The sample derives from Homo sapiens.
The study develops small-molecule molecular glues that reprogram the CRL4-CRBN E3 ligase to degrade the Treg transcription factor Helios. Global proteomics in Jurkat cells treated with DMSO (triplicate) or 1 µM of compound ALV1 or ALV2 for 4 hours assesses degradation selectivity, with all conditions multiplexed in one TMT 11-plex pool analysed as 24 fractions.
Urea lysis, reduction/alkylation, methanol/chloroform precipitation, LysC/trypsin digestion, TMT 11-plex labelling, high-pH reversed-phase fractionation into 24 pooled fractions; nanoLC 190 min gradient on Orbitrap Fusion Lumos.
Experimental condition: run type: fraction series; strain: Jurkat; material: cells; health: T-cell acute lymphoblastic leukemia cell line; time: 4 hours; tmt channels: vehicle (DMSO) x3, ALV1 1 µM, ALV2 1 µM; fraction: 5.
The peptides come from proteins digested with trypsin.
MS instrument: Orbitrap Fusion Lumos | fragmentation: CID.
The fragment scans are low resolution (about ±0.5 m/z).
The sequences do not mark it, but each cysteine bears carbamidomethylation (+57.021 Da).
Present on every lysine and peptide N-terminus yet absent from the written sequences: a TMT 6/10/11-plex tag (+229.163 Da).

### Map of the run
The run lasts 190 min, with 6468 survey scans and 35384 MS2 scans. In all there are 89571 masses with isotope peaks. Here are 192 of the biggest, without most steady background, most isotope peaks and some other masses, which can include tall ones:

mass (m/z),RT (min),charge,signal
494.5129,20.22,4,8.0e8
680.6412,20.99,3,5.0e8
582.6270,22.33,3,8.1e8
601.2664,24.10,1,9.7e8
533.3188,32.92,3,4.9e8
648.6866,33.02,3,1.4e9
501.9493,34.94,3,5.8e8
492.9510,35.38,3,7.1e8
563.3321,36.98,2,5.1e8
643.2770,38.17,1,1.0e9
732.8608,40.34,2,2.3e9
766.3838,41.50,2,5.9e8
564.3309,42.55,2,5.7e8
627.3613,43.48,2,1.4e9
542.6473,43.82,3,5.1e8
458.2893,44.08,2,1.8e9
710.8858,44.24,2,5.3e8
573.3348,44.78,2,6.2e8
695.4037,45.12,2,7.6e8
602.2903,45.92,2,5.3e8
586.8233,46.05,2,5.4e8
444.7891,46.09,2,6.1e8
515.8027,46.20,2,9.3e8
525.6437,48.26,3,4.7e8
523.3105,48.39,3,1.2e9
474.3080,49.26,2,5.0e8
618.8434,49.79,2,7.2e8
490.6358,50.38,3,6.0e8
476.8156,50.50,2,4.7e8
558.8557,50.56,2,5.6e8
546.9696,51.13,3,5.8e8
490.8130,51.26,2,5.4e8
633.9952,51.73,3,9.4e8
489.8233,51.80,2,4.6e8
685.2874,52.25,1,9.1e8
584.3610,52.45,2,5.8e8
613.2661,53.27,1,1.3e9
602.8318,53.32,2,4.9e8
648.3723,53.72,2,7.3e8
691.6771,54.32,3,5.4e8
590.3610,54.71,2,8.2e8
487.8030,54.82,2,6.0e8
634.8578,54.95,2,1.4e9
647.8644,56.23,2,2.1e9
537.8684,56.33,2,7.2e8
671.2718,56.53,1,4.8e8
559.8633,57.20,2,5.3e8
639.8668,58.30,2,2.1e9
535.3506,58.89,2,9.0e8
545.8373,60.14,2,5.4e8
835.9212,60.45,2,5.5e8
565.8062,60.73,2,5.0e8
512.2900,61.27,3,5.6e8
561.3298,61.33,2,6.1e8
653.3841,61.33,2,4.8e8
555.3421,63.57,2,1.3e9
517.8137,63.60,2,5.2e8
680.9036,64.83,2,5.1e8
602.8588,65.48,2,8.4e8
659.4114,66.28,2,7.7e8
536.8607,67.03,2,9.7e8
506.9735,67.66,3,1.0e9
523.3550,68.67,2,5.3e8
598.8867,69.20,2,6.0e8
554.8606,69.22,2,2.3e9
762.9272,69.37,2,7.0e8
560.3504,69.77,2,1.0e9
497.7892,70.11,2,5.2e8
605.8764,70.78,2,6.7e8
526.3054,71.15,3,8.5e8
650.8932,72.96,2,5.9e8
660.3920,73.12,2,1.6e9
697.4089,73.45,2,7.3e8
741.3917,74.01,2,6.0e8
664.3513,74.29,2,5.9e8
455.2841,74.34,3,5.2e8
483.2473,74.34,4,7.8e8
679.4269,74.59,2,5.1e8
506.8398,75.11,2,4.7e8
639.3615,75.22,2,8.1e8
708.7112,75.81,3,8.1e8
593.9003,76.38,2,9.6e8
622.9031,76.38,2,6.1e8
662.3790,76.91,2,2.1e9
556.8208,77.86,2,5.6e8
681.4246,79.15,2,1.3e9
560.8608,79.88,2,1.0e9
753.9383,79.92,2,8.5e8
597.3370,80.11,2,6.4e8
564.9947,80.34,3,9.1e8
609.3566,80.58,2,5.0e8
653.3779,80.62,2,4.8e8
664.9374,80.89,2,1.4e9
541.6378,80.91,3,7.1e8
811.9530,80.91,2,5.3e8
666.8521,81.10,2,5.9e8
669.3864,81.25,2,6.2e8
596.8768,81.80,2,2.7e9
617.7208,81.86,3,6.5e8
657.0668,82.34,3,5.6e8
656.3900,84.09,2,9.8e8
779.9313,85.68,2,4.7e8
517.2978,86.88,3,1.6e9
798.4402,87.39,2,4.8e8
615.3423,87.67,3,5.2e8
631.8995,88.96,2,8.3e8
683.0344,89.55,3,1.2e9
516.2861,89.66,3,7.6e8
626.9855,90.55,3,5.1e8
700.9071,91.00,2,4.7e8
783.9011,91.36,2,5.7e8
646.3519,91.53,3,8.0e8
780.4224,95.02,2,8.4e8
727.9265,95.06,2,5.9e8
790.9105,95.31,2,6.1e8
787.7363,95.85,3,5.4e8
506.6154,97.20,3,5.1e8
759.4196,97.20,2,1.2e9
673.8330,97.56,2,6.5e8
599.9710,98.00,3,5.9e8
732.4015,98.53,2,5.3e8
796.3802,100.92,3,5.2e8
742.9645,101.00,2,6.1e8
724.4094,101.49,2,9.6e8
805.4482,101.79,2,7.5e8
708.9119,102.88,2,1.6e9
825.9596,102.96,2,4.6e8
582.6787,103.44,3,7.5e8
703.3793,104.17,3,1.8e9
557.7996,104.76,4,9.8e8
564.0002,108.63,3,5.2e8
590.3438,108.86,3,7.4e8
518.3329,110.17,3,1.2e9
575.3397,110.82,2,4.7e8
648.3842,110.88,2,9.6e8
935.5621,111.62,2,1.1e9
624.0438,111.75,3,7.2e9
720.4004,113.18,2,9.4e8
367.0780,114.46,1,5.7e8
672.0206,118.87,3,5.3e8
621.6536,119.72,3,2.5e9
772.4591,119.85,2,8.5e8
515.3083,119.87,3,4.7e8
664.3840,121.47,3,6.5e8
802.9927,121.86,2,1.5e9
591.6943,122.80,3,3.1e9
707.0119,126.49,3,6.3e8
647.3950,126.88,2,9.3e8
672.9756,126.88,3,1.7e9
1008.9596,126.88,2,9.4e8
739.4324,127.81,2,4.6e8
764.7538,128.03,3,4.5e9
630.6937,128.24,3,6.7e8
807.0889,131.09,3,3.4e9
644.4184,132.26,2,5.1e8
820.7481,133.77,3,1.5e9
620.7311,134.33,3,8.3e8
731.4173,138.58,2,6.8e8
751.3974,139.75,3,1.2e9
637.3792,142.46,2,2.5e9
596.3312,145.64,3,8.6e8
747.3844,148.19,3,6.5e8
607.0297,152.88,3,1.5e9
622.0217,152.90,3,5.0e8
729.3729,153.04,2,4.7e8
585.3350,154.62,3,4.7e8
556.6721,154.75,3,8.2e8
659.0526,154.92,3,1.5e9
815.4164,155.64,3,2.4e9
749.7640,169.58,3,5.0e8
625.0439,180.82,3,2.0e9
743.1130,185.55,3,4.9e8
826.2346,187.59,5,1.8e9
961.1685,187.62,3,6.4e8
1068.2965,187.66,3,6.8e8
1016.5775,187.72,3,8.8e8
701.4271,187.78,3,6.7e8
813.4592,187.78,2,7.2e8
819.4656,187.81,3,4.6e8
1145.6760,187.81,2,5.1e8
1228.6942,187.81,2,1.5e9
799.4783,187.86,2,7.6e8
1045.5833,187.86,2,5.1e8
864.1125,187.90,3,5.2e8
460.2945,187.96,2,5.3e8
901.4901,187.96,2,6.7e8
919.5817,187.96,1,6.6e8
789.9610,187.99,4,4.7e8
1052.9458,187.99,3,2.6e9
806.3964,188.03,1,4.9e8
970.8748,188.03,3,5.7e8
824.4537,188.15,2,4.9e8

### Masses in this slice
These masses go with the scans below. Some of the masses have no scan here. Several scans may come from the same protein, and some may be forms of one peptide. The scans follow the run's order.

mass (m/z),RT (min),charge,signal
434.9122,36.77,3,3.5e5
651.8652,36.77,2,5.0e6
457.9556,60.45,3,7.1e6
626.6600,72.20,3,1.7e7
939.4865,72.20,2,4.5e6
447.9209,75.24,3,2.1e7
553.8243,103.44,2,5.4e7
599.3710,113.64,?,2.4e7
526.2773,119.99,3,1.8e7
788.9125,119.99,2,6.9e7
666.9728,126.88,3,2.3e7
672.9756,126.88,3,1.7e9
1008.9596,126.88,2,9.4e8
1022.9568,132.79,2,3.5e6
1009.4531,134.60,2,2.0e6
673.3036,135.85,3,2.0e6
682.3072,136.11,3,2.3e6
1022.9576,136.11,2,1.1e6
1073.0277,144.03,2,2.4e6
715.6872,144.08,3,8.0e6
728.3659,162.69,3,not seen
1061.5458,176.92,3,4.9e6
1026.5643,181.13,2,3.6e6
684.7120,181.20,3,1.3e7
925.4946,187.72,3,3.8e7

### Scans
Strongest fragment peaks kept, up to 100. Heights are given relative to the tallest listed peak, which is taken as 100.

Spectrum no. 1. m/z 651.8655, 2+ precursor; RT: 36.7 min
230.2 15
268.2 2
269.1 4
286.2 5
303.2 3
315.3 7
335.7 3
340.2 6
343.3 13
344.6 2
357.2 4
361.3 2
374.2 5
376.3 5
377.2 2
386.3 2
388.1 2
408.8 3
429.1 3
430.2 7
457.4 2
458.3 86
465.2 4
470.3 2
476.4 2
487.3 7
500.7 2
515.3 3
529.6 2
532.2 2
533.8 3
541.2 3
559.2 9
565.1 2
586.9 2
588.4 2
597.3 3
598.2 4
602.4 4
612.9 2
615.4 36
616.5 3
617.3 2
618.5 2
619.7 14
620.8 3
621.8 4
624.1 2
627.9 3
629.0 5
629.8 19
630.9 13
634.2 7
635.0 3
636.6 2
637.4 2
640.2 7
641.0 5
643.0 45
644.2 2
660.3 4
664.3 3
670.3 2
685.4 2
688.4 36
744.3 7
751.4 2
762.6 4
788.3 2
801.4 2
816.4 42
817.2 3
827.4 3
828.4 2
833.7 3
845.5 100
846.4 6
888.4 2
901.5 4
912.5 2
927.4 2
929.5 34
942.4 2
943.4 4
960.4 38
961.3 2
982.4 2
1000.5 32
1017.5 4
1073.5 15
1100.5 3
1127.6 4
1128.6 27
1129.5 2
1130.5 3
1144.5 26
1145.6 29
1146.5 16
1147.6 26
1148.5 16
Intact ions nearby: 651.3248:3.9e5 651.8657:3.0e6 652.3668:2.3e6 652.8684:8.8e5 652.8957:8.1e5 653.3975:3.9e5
Peaks accounted for: [(303.2, "y2 +QR"), (374.2, "y3 +A"), (487.3, "y4 +L"), (615.4, "y5 +Q"), (744.3, "y6 +E"), (845.5, "y7 +T"), (960.4, "y8 +D"), (343.3, "b1 +L"), (458.3, "b2 +D"), (559.2, "b3 +T"), (688.4, "b4 +E"), (816.4, "b5 +Q"), (929.5, "b6 +L"), (1000.5, "b7 +A"), (1128.6, "b8 +Q"), (286.2, "y2-NH3"), (357.2, "y3-NH3"), (597.3, "y5-H2O"), (827.4, "y7-H2O"), (942.4, "y8-H2O"), (943.4, "y8-NH3"), (670.3, "b4-H2O"), (315.3, "a1"), (430.2, "a2"), (660.3, "a4"), (901.5, "a6"), (643.0, "precursor-H2O++"), (616.5, "y5 isotope"), (817.2, "b5 isotope"), (846.4, "y7 isotope"), (961.3, "y8 isotope"), (1129.5, "b8 isotope")]
Ranked matches:
1) LDTEQLAQR	99%

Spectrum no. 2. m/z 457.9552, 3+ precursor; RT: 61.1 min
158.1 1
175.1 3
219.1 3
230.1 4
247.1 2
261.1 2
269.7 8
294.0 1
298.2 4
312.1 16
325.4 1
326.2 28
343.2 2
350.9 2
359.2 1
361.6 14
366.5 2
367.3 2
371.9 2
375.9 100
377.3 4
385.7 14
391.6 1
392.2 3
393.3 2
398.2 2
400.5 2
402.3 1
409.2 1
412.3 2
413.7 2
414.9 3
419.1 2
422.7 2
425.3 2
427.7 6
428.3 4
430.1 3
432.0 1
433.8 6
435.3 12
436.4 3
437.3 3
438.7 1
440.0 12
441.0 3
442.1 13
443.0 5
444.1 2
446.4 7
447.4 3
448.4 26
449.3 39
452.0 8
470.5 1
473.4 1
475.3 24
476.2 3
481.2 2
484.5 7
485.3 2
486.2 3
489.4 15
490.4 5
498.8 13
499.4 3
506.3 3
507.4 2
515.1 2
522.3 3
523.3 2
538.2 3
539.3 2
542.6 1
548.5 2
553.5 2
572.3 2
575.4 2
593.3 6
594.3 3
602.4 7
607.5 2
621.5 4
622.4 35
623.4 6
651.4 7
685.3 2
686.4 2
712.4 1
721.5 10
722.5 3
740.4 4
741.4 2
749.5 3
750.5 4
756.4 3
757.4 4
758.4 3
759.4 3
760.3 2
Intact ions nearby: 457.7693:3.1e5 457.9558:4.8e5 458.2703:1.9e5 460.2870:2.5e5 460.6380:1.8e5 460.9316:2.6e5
Peaks accounted for: [(475.3, "y2 +VK"), (622.4, "y3 +F"), (721.5, "y4 +V"), (361.6, "y4++"), (446.4, "y6++ +GL"), (538.2, "b3 +NHG"), (269.7, "b3++"), (651.4, "b4 +L"), (326.2, "b4++"), (750.5, "b5 +V"), (375.9, "b5++"), (449.3, "b6++ +F"), (498.8, "b7++ +V"), (476.2, "y2 isotope"), (539.3, "b3 isotope"), (623.4, "y3 isotope"), (722.5, "y4 isotope")]
Ranked matches:
1) NHGLVFVK	99%

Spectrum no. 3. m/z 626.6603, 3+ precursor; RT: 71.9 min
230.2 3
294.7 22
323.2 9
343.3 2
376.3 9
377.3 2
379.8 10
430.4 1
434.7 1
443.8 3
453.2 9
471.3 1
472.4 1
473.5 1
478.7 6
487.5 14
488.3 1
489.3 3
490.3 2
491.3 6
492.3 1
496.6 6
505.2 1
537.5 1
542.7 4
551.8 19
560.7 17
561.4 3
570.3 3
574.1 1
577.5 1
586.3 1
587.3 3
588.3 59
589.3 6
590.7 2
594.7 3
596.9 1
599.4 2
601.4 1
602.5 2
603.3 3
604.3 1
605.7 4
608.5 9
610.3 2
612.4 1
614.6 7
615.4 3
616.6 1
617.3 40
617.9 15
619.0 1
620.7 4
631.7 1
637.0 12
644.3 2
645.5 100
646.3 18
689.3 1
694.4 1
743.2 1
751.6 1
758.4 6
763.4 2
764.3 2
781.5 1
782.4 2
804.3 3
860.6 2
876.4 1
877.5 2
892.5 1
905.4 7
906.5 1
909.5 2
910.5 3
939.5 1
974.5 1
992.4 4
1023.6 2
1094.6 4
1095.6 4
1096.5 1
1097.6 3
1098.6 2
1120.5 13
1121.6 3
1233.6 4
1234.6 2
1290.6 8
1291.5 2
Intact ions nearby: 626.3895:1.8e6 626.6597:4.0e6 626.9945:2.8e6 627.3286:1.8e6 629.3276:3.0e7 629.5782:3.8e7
Peaks accounted for: [(376.3, "y1 +K"), (491.3, "y2 +D"), (588.3, "y3 +P"), (294.7, "y3++"), (323.2, "y4++ +G"), (758.4, "y5 +L"), (379.8, "y5++"), (443.8, "y6++ +Q"), (487.5, "y7++ +S"), (804.3, "b5"), (905.4, "b6 +T"), (453.2, "b6++"), (992.4, "b7 +S"), (1120.5, "b8 +Q"), (560.7, "b8++"), (1233.6, "b9 +L"), (617.3, "b9++"), (1290.6, "b10 +G"), (570.3, "y3-H2O"), (551.8, "b8-H2O++"), (608.5, "b9-H2O++"), (637.0, "b10-H2O++"), (645.5, "y4 or b10++"), (377.3, "y1 isotope"), (492.3, "y2 isotope"), (589.3, "y3 isotope"), (906.5, "b6 isotope"), (1121.6, "b8 isotope"), (1234.6, "b9 isotope"), (1291.5, "b10 isotope")]
Ranked matches:
1) AWSDDTSQLGPDK	99%

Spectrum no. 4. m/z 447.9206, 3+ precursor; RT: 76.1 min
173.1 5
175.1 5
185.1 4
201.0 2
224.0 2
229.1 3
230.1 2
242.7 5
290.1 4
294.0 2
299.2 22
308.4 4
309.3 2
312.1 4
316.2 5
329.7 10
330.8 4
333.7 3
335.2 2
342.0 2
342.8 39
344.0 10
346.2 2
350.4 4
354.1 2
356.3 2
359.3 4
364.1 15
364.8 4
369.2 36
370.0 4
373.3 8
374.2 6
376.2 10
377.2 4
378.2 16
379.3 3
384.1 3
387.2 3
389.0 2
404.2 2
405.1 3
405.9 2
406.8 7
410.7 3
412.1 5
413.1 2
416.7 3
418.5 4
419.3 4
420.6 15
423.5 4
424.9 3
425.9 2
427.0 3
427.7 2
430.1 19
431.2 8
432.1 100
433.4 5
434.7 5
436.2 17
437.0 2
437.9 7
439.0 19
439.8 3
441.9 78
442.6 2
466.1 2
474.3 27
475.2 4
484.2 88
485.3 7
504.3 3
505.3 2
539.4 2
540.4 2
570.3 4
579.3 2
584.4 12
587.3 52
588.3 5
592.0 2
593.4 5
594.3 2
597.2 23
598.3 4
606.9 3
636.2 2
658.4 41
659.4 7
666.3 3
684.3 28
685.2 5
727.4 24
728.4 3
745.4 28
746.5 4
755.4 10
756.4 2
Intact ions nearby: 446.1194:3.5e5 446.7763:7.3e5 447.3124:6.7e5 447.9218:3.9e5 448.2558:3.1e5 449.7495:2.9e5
Peaks accounted for: [(175.1, "y1 +R"), (312.1, "y2 +H"), (369.2, "y3 +G"), (484.2, "y4 +D"), (597.2, "y5 +L"), (684.3, "y6 +S"), (342.8, "y6++"), (755.4, "y7 +A"), (378.2, "y7++"), (474.3, "b2 +PF"), (587.3, "b3 +L"), (658.4, "b4 +A"), (329.7, "b4++"), (745.4, "b5 +S"), (373.3, "b5++"), (430.1, "b6++ +L"), (584.4, "b9++ +DGH"), (727.4, "b5-H2O"), (299.2, "a1 or y5++"), (441.9, "precursor-H2O+++"), (475.2, "b2 isotope"), (485.3, "y4 isotope"), (588.3, "b3 isotope"), (598.3, "y5 isotope"), (659.4, "b4 isotope"), (685.2, "y6 isotope"), (728.4, "b5-H2O isotope"), (746.5, "b5 isotope"), (756.4, "y7 isotope")]
Ranked matches:
1) PFLASLDGHR	99%

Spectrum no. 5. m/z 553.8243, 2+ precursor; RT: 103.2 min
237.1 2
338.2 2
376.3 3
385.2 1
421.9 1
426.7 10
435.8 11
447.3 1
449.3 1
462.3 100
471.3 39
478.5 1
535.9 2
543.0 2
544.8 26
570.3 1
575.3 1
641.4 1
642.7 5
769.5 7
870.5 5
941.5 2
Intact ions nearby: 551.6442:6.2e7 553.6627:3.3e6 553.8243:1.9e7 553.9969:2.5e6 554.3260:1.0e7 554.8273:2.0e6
Peaks accounted for: [(237.1, "y2 +AF"), (338.2, "y3 +T"), (570.3, "b3 +VIQ"), (641.4, "b4 +A"), (769.5, "b5 +Q"), (870.5, "b6 +T"), (941.5, "b7 +A"), (544.8, "precursor-H2O++")]
Ranked matches:
1) VIQAQTAF	95%

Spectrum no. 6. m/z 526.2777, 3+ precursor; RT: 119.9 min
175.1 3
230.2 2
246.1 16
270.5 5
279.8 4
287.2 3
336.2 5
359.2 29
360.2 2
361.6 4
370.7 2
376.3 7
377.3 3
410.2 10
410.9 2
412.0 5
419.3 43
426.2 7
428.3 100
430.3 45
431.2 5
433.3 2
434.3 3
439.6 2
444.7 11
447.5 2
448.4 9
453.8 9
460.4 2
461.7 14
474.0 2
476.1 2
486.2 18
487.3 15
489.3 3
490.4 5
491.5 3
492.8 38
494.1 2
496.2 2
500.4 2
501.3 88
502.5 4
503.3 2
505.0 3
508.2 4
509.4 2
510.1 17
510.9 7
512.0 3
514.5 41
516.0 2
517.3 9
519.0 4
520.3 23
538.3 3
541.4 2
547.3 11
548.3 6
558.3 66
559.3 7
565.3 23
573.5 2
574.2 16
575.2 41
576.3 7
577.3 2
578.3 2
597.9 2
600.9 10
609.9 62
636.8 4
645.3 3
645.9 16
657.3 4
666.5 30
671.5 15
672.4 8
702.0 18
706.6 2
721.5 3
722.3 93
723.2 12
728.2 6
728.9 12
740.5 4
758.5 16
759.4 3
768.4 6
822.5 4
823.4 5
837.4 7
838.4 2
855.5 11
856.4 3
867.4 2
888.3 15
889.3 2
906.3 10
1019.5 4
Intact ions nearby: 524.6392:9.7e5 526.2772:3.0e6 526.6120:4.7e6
Peaks accounted for: [(175.1, "y1 +R"), (246.1, "y2 +A"), (359.2, "y3 +I"), (430.3, "y4 +A"), (558.3, "y5 +Q"), (671.5, "y6 +L"), (336.2, "y6++"), (758.5, "y7 +S"), (855.5, "y8 +P"), (428.3, "y8++"), (575.2, "b3 +DDD"), (722.3, "b4 +F"), (410.2, "b5++ +P"), (906.3, "b6 +S"), (453.8, "b6++"), (1019.5, "b7 +L"), (574.2, "b8++ +Q"), (609.9, "b9++ +A"), (666.5, "b10++ +I"), (702.0, "b11++ +A"), (492.8, "y9-H2O++"), (444.7, "b6-H2O++"), (565.3, "b8-H2O++"), (600.9, "b9-H2O++"), (547.3, "a3"), (520.3, "precursor-H2O+++"), (360.2, "y3 isotope"), (431.2, "y4 isotope"), (576.3, "b3 isotope"), (672.4, "y6 isotope"), (723.2, "b4 isotope"), (759.4, "y7 isotope"), (856.4, "y8 isotope")]
Ranked matches:
1) DDDFPSLQAIAR	99%

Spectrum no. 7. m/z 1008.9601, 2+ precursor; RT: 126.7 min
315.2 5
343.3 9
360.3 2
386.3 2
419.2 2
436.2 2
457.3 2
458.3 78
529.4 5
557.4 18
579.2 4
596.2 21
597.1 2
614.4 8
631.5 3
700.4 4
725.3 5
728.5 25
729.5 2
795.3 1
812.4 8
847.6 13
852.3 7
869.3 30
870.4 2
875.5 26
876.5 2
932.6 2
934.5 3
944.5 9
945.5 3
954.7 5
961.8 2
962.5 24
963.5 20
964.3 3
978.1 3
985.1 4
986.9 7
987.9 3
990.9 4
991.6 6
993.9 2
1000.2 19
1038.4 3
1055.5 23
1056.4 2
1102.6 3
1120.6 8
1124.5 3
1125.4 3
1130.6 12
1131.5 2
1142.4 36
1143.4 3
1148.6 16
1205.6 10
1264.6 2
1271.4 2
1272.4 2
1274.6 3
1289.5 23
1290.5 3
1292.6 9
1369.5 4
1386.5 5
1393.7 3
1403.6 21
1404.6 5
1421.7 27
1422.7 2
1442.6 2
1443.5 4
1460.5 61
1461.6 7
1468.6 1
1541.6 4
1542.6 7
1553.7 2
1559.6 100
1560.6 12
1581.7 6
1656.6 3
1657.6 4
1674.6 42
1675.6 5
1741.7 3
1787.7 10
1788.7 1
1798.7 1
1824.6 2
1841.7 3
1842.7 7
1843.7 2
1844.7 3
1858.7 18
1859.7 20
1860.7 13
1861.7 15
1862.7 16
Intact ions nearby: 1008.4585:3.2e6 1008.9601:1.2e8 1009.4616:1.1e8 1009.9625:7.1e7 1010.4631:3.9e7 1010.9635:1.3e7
Peaks accounted for: [(436.2, "y3 +CTR"), (596.2, "y4 +C"), (725.3, "y5 +E"), (812.4, "y6 +S"), (869.3, "y7 +G"), (1055.5, "y8 +W"), (1142.4, "y9 +S"), (1289.5, "y10 +F"), (1403.6, "y11 +N"), (1460.5, "y12 +G"), (1559.6, "y13 +V"), (1674.6, "y14 +D"), (343.3, "b1 +L"), (458.3, "b2 +D"), (557.4, "b3 +V"), (614.4, "b4 +G"), (728.5, "b5 +N"), (875.5, "b6 +F"), (962.5, "b7 +S"), (1148.6, "b8 +W"), (1205.6, "b9 +G"), (1292.6, "b10 +S"), (1421.7, "b11 +E"), (1581.7, "b12 +C"), (1741.7, "b13 +C"), (1842.7, "b14 +T"), (419.2, "y3-NH3"), (579.2, "y4-NH3"), (795.3, "y6-NH3"), (852.3, "y7-NH3"), (1038.4, "y8-NH3"), (1124.5, "y9-H2O"), (1386.5, "y11-NH3"), (1442.6, "y12-H2O"), (1443.5, "y12-NH3"), (1541.6, "y13-H2O"), (1542.6, "y13-NH3"), (1656.6, "y14-H2O"), (1657.6, "y14-NH3"), (944.5, "b7-H2O"), (1130.6, "b8-H2O"), (1274.6, "b10-H2O"), (315.2, "a1"), (529.4, "a3"), (700.4, "a5"), (847.6, "a6"), (934.5, "a7"), (1393.7, "a11"), (1000.2, "precursor-H2O++"), (597.1, "y4 isotope"), (729.5, "b5 isotope"), (870.4, "y7 isotope"), (876.5, "b6 isotope"), (1056.4, "y8 isotope"), (1143.4, "y9 isotope"), (1290.5, "y10 isotope"), (1422.7, "b11 isotope"), (1461.6, "y12 isotope"), (1560.6, "y13 isotope"), (1675.6, "y14 isotope"), (1843.7, "b14 isotope")]
Ranked matches:
1) LDVGNFSWGSECCTR	99%

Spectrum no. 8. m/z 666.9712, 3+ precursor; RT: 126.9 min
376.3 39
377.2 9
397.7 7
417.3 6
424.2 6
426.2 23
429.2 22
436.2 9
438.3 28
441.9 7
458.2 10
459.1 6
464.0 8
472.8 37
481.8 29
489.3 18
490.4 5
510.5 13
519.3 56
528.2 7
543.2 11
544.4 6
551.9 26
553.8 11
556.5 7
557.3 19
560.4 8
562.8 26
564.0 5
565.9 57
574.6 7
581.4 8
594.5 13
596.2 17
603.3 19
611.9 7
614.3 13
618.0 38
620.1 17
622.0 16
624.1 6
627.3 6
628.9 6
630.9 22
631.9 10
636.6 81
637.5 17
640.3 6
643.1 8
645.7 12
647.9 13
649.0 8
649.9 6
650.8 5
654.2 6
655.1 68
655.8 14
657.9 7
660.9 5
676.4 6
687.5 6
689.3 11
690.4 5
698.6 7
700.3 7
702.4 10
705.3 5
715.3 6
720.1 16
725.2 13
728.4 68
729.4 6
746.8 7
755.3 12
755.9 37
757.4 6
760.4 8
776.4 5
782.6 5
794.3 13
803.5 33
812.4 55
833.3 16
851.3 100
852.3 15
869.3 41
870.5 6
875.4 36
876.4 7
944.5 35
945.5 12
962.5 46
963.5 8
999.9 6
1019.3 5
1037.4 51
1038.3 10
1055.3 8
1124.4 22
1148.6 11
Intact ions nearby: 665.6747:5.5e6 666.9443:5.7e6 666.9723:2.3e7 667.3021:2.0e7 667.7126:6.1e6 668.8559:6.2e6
Peaks accounted for: -
Ranked matches: none found

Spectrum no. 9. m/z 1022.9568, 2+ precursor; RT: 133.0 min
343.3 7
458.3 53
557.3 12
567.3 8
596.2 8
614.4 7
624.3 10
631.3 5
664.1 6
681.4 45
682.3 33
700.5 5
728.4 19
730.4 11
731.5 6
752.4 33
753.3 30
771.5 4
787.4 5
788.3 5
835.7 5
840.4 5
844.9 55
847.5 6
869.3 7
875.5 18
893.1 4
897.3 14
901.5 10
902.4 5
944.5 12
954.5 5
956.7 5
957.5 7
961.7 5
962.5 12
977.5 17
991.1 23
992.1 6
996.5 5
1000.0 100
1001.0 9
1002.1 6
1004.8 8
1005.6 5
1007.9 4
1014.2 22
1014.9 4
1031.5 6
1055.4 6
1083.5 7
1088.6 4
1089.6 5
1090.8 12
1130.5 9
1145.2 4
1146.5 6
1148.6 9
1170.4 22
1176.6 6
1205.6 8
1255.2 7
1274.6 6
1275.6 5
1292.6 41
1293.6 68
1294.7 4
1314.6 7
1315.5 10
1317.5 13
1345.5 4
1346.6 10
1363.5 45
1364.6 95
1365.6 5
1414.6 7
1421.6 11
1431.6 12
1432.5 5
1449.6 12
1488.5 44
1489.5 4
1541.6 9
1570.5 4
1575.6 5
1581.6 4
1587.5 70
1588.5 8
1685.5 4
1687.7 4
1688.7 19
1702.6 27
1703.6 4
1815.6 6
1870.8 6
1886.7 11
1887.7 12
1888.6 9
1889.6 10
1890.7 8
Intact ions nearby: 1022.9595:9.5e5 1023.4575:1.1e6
Relative to scan 7, this peptide measures about 27.99 Da heavier. Recurring here: scan 7's b5, b6, b7, b8, b9, b10, b11 and b12. Shifted by that mass: scan 7's b14 to 1870.8, y4 to 624.3, y6 to 840.4, y7 to 897.3, y8 to 1083.5.
Peaks accounted for: [(624.3, "y4"), (840.4, "y6 +SE"), (897.3, "y7 +G"), (1083.5, "y8 +W"), (1170.4, "y9 +S"), (1317.5, "y10 +F"), (1431.6, "y11 +N"), (1488.5, "y12 +G"), (1587.5, "y13 +V"), (1702.6, "y14 +D"), (343.3, "b1 +L"), (458.3, "b2 +D"), (557.3, "b3 +V"), (614.4, "b4 +G"), (728.4, "b5 +N"), (875.5, "b6 +F"), (962.5, "b7 +S"), (1148.6, "b8 +W"), (1205.6, "b9 +G"), (1292.6, "b10 +S"), (1421.6, "b11 +E"), (1581.6, "b12 +C"), (1870.8, "b14 +CT[Formyl]"), (1414.6, "y11-NH3"), (1570.5, "y13-NH3"), (1685.5, "y14-NH3"), (944.5, "b7-H2O"), (1130.5, "b8-H2O"), (1274.6, "b10-H2O"), (700.5, "a5"), (847.5, "a6"), (1014.2, "precursor-H2O++"), (1432.5, "y11 isotope"), (1489.5, "y12 isotope"), (1588.5, "y13 isotope"), (1703.6, "y14 isotope")]
Ranked matches:
1) LDVGNFSWGSECCT[Formyl]R	90%

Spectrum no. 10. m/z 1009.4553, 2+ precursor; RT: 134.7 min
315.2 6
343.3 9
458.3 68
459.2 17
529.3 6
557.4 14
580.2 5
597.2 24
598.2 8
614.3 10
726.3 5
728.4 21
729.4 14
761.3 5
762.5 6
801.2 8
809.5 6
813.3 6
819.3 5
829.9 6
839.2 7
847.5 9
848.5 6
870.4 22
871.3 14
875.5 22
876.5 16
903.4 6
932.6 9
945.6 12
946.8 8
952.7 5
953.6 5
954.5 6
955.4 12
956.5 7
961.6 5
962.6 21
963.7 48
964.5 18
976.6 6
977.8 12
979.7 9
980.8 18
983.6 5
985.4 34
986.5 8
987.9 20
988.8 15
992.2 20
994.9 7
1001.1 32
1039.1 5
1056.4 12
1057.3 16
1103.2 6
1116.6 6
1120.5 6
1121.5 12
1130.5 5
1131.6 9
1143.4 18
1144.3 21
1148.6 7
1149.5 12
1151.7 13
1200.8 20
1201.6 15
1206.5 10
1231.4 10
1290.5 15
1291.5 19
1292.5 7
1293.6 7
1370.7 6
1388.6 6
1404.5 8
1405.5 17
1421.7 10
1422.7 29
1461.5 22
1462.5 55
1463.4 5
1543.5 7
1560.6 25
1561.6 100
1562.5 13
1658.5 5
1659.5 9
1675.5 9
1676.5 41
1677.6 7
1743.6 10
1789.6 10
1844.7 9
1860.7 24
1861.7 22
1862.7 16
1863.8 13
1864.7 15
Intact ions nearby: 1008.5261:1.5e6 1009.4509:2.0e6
Peaks accounted for: -
Ranked matches: unassigned

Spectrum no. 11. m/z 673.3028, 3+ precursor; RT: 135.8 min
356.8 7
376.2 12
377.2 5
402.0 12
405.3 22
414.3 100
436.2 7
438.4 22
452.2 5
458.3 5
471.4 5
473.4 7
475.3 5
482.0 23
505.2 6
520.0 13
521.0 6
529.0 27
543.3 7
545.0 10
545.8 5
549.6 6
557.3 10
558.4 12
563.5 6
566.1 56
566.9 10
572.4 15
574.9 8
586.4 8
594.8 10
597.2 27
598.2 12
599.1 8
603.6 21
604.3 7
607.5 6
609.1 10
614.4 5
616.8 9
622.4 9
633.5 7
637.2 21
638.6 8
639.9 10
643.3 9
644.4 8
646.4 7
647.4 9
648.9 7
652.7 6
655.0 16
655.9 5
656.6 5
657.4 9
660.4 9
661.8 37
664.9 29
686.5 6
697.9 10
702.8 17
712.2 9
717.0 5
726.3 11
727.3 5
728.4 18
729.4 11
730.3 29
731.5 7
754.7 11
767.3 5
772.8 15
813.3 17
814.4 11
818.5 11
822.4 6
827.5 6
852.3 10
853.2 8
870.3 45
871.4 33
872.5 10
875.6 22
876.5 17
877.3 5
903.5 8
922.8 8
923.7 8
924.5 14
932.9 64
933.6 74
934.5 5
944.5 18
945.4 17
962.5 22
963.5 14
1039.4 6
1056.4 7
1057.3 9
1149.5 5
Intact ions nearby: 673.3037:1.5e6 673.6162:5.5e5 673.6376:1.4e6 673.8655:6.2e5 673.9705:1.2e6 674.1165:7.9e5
Compared with scan 7, this peptide measures about 0.98 Da heavier. Shared peaks include that scan's b2, b3, b4, b5 and b7.
Peaks accounted for: [(597.2, "y4"), (726.3, "y5 +E"), (813.3, "y6 +S"), (870.3, "y7 +G"), (1056.4, "y8 +W"), (529.0, "y8++"), (572.4, "y9++ +S"), (702.8, "y11++ +NF"), (458.3, "b2 +LD"), (557.3, "b3 +V"), (614.4, "b4 +G"), (728.4, "b5 +N"), (962.5, "b7 +FS"), (482.0, "b7++"), (574.9, "b8++ +W"), (603.6, "b9++ +G"), (1039.4, "y8-NH3"), (944.5, "b7-H2O"), (566.1, "b8-H2O++"), (586.4, "a4"), (598.2, "y4 isotope"), (727.3, "y5 isotope"), (729.4, "b5 isotope"), (814.4, "y6 isotope"), (963.5, "b7 isotope")]
Ranked matches:
1) LDVGNFSWGSECCTR[Deamidated]	50%

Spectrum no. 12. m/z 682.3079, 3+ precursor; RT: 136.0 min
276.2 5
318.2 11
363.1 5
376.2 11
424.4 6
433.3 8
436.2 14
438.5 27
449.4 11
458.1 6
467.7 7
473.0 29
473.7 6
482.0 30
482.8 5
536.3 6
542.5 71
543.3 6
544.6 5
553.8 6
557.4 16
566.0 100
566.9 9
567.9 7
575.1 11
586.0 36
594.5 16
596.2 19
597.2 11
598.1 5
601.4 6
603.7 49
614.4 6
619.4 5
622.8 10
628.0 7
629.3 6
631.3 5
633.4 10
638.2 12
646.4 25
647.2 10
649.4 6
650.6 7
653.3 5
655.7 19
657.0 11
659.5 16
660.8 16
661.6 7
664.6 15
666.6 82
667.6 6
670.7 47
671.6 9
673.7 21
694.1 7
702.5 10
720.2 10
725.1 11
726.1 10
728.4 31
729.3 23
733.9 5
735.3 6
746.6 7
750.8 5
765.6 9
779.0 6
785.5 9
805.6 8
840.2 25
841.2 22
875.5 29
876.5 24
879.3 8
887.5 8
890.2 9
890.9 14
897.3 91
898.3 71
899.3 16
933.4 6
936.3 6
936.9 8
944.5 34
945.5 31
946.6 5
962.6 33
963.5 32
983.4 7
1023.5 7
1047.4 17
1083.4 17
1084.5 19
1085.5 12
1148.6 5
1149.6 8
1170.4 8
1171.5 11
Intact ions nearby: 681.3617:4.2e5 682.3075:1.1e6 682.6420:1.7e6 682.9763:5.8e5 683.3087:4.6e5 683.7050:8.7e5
The same neutral mass as scan 9, in a different charge state, but 3 min later. A modification may sit on another residue here, which would move the fragments between the two sites. Shared peaks include scan 9's b5, b6, b7, b8, y6, y7, y8 and y9.
Peaks accounted for: [(276.2, "y2 +TR"), (436.2, "y3 +C"), (596.2, "y4 +C"), (840.2, "y6 +S[Formyl]E"), (897.3, "y7 +G"), (449.4, "y7++"), (1083.4, "y8 +W"), (542.5, "y8++"), (1170.4, "y9 +S"), (586.0, "y9++"), (659.5, "y10++ +F"), (557.4, "b3 +LDV"), (614.4, "b4 +G"), (728.4, "b5 +N"), (875.5, "b6 +F"), (962.6, "b7 +S"), (482.0, "b7++"), (1148.6, "b8 +W"), (575.1, "b8++"), (603.7, "b9++ +G"), (660.8, "b10++ +S[Formyl]"), (805.6, "b12++ +EC"), (879.3, "y7-H2O"), (473.0, "b7-H2O++"), (566.0, "b8-H2O++"), (594.5, "b9-H2O++"), (725.1, "y5 or b11++")]
Ranked matches:
1) LDVGNFSWGS[Formyl]ECCTR	90%

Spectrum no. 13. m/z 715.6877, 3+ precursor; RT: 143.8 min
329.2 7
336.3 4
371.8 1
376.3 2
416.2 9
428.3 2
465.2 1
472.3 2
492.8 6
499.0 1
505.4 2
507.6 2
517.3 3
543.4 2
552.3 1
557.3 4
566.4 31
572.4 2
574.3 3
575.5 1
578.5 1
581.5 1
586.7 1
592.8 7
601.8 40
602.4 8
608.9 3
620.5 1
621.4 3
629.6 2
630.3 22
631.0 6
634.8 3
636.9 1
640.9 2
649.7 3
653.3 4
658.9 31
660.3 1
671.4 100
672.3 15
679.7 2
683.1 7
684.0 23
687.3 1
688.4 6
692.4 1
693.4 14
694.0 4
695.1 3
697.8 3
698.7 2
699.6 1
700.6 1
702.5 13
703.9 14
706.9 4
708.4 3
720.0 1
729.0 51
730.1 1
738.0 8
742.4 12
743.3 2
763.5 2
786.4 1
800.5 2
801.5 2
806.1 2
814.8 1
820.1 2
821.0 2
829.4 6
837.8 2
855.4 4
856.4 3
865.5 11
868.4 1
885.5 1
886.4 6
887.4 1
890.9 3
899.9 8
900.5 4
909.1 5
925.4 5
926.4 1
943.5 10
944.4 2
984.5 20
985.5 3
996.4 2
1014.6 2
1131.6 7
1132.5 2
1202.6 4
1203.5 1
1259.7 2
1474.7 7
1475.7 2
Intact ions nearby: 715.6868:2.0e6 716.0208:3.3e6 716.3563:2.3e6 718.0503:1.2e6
Peaks accounted for: [(329.2, "y3 +PGR"), (416.2, "y4 +S"), (574.3, "y6 +GT"), (671.4, "y7 +P"), (336.3, "y7++"), (742.4, "y8 +A"), (829.4, "y9 +S"), (886.4, "y10 +G"), (943.5, "y11 +G"), (708.4, "b4"), (855.4, "b5 +F"), (984.5, "b6 +E"), (1131.6, "b7 +F"), (566.4, "b7++"), (1202.6, "b8 +A"), (601.8, "b8++"), (1259.7, "b9 +G"), (630.3, "b9++"), (658.9, "b10++ +G"), (702.5, "b11++ +S"), (1474.7, "b12 +A"), (738.0, "b12++"), (865.5, "b15++ +PGT"), (909.1, "b16++ +S"), (653.3, "y7-H2O"), (925.4, "y11-H2O"), (621.4, "b9-H2O++"), (693.4, "b11-H2O++"), (729.0, "b12-H2O++"), (806.1, "b14-H2O++"), (899.9, "b16-H2O++"), (575.5, "y6 isotope"), (672.3, "y7 isotope"), (743.3, "y8 isotope"), (887.4, "y10 isotope"), (926.4, "y11-H2O isotope"), (944.4, "y11 isotope"), (985.5, "b6 isotope"), (1132.5, "b7 isotope"), (1203.5, "b8 isotope"), (1475.7, "b12 isotope")]
Ranked matches:
1) ISDYFEFAGGSAPGTSPGR	99%

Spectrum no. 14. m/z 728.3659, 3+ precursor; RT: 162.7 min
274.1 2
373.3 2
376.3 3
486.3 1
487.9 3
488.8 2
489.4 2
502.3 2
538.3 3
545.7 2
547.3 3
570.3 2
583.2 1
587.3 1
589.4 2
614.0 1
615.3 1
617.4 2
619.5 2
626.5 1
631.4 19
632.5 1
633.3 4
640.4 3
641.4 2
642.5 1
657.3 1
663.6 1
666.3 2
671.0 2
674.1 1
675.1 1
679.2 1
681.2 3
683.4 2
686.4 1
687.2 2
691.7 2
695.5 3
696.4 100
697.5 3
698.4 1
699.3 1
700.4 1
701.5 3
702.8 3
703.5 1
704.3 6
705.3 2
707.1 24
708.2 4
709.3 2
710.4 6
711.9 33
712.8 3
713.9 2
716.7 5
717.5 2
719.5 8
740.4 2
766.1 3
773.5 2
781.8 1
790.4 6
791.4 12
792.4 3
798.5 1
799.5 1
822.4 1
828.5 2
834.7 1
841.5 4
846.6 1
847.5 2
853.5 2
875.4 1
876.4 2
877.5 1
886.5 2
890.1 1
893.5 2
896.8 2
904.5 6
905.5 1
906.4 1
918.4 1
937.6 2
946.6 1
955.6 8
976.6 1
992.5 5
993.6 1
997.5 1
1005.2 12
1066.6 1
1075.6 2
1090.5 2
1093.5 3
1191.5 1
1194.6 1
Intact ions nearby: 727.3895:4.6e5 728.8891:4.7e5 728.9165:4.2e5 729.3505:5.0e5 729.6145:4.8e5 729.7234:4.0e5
Peaks accounted for: [(502.3, "y4"), (589.4, "y5 +S"), (704.3, "y6 +D"), (791.4, "y7 +S"), (904.5, "y8 +L"), (696.4, "y12++"), (992.5, "b7"), (1093.5, "b8 +T"), (547.3, "b8++"), (640.4, "b9++ +W"), (740.4, "b11++ +LS"), (841.5, "b13++ +DS"), (955.6, "b15++ +EV"), (1005.2, "b16++ +V"), (1075.6, "b8-H2O"), (538.3, "b8-H2O++"), (631.4, "b9-H2O++"), (705.3, "y6 isotope"), (905.5, "y8 isotope"), (993.6, "b7 isotope")]
Ranked matches:
1) GDNFETVTWLSDSEVVR	99%

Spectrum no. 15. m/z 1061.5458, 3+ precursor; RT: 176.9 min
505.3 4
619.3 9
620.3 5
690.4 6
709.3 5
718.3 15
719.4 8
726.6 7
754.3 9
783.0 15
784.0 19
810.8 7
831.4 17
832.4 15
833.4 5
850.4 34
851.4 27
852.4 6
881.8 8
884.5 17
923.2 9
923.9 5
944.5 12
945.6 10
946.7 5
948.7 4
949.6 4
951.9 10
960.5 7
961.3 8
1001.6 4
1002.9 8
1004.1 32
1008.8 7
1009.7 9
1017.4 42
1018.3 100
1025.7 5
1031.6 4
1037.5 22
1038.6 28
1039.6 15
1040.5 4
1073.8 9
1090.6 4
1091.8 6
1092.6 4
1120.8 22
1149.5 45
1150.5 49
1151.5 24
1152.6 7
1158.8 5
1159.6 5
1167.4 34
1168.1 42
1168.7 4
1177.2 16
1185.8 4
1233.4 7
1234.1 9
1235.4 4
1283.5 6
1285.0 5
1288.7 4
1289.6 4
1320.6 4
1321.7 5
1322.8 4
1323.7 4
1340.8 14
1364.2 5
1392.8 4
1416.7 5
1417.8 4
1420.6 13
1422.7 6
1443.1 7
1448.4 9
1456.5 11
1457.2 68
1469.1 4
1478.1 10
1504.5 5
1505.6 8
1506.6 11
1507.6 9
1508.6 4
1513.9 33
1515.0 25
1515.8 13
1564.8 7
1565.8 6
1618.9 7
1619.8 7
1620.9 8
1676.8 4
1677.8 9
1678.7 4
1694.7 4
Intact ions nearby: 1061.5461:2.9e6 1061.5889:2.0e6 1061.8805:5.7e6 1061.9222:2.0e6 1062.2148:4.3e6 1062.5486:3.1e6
Peaks accounted for: [(850.4, "y8"), (1149.5, "y11 +PSD"), (1506.6, "y12 +K"), (754.3, "y12++"), (948.7, "y15++ +EFL"), (1091.8, "y18++ +SAQ"), (1233.4, "y21++ +ILG"), (505.3, "b2 +DC"), (619.3, "b3 +N"), (718.3, "b4 +V"), (831.4, "b5 +I"), (944.5, "b6 +L"), (1001.6, "b7 +G"), (1159.6, "b9 +SA"), (1416.7, "b11 +QE"), (1676.8, "b13 +FL"), (1017.4, "b14++ +K"), (1167.4, "b17++ +PSD"), (1456.5, "b23++"), (719.4, "b4 isotope"), (1417.8, "b11 isotope"), (1507.6, "y12 isotope")]
Ranked matches:
1) DCNVILGSAQEFLKPSDSFSAGEPR	99%

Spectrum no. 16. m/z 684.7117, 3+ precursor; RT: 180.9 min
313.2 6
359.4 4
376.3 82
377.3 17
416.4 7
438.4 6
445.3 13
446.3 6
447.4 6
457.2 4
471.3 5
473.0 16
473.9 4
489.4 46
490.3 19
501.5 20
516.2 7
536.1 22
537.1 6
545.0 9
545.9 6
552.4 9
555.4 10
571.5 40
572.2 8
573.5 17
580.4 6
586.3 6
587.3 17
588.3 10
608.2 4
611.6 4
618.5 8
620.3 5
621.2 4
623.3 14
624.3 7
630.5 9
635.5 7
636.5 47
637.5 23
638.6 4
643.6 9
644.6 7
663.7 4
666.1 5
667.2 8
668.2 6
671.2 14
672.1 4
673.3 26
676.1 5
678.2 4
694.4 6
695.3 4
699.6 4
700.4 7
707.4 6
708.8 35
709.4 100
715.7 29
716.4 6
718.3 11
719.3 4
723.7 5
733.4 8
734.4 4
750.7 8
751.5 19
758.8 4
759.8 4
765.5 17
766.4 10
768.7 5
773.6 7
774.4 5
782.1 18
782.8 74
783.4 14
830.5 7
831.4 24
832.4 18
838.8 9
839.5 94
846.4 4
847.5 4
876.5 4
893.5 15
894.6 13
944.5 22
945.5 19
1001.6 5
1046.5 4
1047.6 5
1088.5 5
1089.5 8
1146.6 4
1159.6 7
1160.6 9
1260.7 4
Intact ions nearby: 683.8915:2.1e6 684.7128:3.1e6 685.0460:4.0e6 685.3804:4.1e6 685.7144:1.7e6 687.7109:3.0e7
Compared with scan 15, this peptide measures about 1130.50 Da lighter. Recurring here: that scan's b4, b5, b6, b7 and b9. Moved by the same mass: that scan's y12 to 376.3 (y1 here).
Peaks accounted for: [(376.3, "y1 +K"), (489.4, "y2 +L"), (636.5, "y3 +F"), (765.5, "y4 +E"), (893.5, "y5 +Q"), (718.3, "b4"), (831.4, "b5 +I"), (944.5, "b6 +L"), (1001.6, "b7 +G"), (501.5, "b7++"), (1088.5, "b8 +S"), (545.0, "b8++"), (1159.6, "b9 +A"), (708.8, "b11++ +QE"), (782.8, "b12++ +F"), (838.8, "b13++ +L"), (471.3, "y2-H2O"), (618.5, "y3-H2O"), (876.5, "y5-NH3"), (571.5, "b9-H2O++"), (377.3, "y1 isotope"), (490.3, "y2 isotope"), (637.5, "y3 isotope"), (719.3, "b4 isotope"), (766.4, "y4 isotope")]
Ranked matches:
1) DCNVILGSAQEFLK	99%

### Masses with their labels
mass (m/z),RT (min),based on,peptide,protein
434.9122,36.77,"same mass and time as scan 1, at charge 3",LDTEQLAQR,TLK2
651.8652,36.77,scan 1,LDTEQLAQR,TLK2
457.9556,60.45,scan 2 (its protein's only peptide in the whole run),NHGLVFVK,KLHL7 (rests on one peptide)
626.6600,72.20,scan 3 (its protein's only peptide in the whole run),AWSDDTSQLGPDK,GTF2H4 (rests on one peptide)
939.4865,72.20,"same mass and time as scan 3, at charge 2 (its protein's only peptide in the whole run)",AWSDDTSQLGPDK,GTF2H4 (rests on one peptide)
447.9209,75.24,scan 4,PFLASLDGHR,DCAF13
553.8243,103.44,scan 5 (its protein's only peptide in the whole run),VIQAQTAF,SDCBP (rests on one peptide)
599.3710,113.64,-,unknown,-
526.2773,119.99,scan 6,DDDFPSLQAIAR,ZNF598
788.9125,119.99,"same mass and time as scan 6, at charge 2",DDDFPSLQAIAR,ZNF598
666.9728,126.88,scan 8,unknown,-
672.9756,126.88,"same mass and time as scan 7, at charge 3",LDVGNFSWGSECCTR,RPS8
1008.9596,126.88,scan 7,LDVGNFSWGSECCTR,RPS8
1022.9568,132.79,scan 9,LDVGNFSWGSECCT[Formyl]R,RPS8
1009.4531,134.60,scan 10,unknown,-
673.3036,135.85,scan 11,LDVGNFSWGSECCTR[Deamidated] (uncertain),"RPS8, if the peptide is right"
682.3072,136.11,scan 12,LDVGNFSWGS[Formyl]ECCTR,RPS8
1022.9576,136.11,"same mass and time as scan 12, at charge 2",LDVGNFSWGS[Formyl]ECCTR,RPS8
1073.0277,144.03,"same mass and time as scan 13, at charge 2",ISDYFEFAGGSAPGTSPGR,TLK2
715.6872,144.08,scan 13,ISDYFEFAGGSAPGTSPGR,TLK2
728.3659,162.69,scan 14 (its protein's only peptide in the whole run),GDNFETVTWLSDSEVVR,MBLAC2 (rests on one peptide)
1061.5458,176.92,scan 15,DCNVILGSAQEFLKPSDSFSAGEPR,NAA38
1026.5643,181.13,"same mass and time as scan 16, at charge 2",DCNVILGSAQEFLK,NAA38
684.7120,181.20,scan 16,DCNVILGSAQEFLK,NAA38
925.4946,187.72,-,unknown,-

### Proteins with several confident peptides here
- Scans 1 and 13: 2 peptides of Serine/threonine-protein kinase tousled-like 2 (TLK2, Q86UE8). These scans cover residues 84-102 and 159-167 of its 772 residues.
- Scans 15 and 16: 2 peptides of N-alpha-acetyltransferase 38, NatC auxiliary subunit (NAA38, Q9BRA0). These scans cover residues 73-97 of its 125 residues.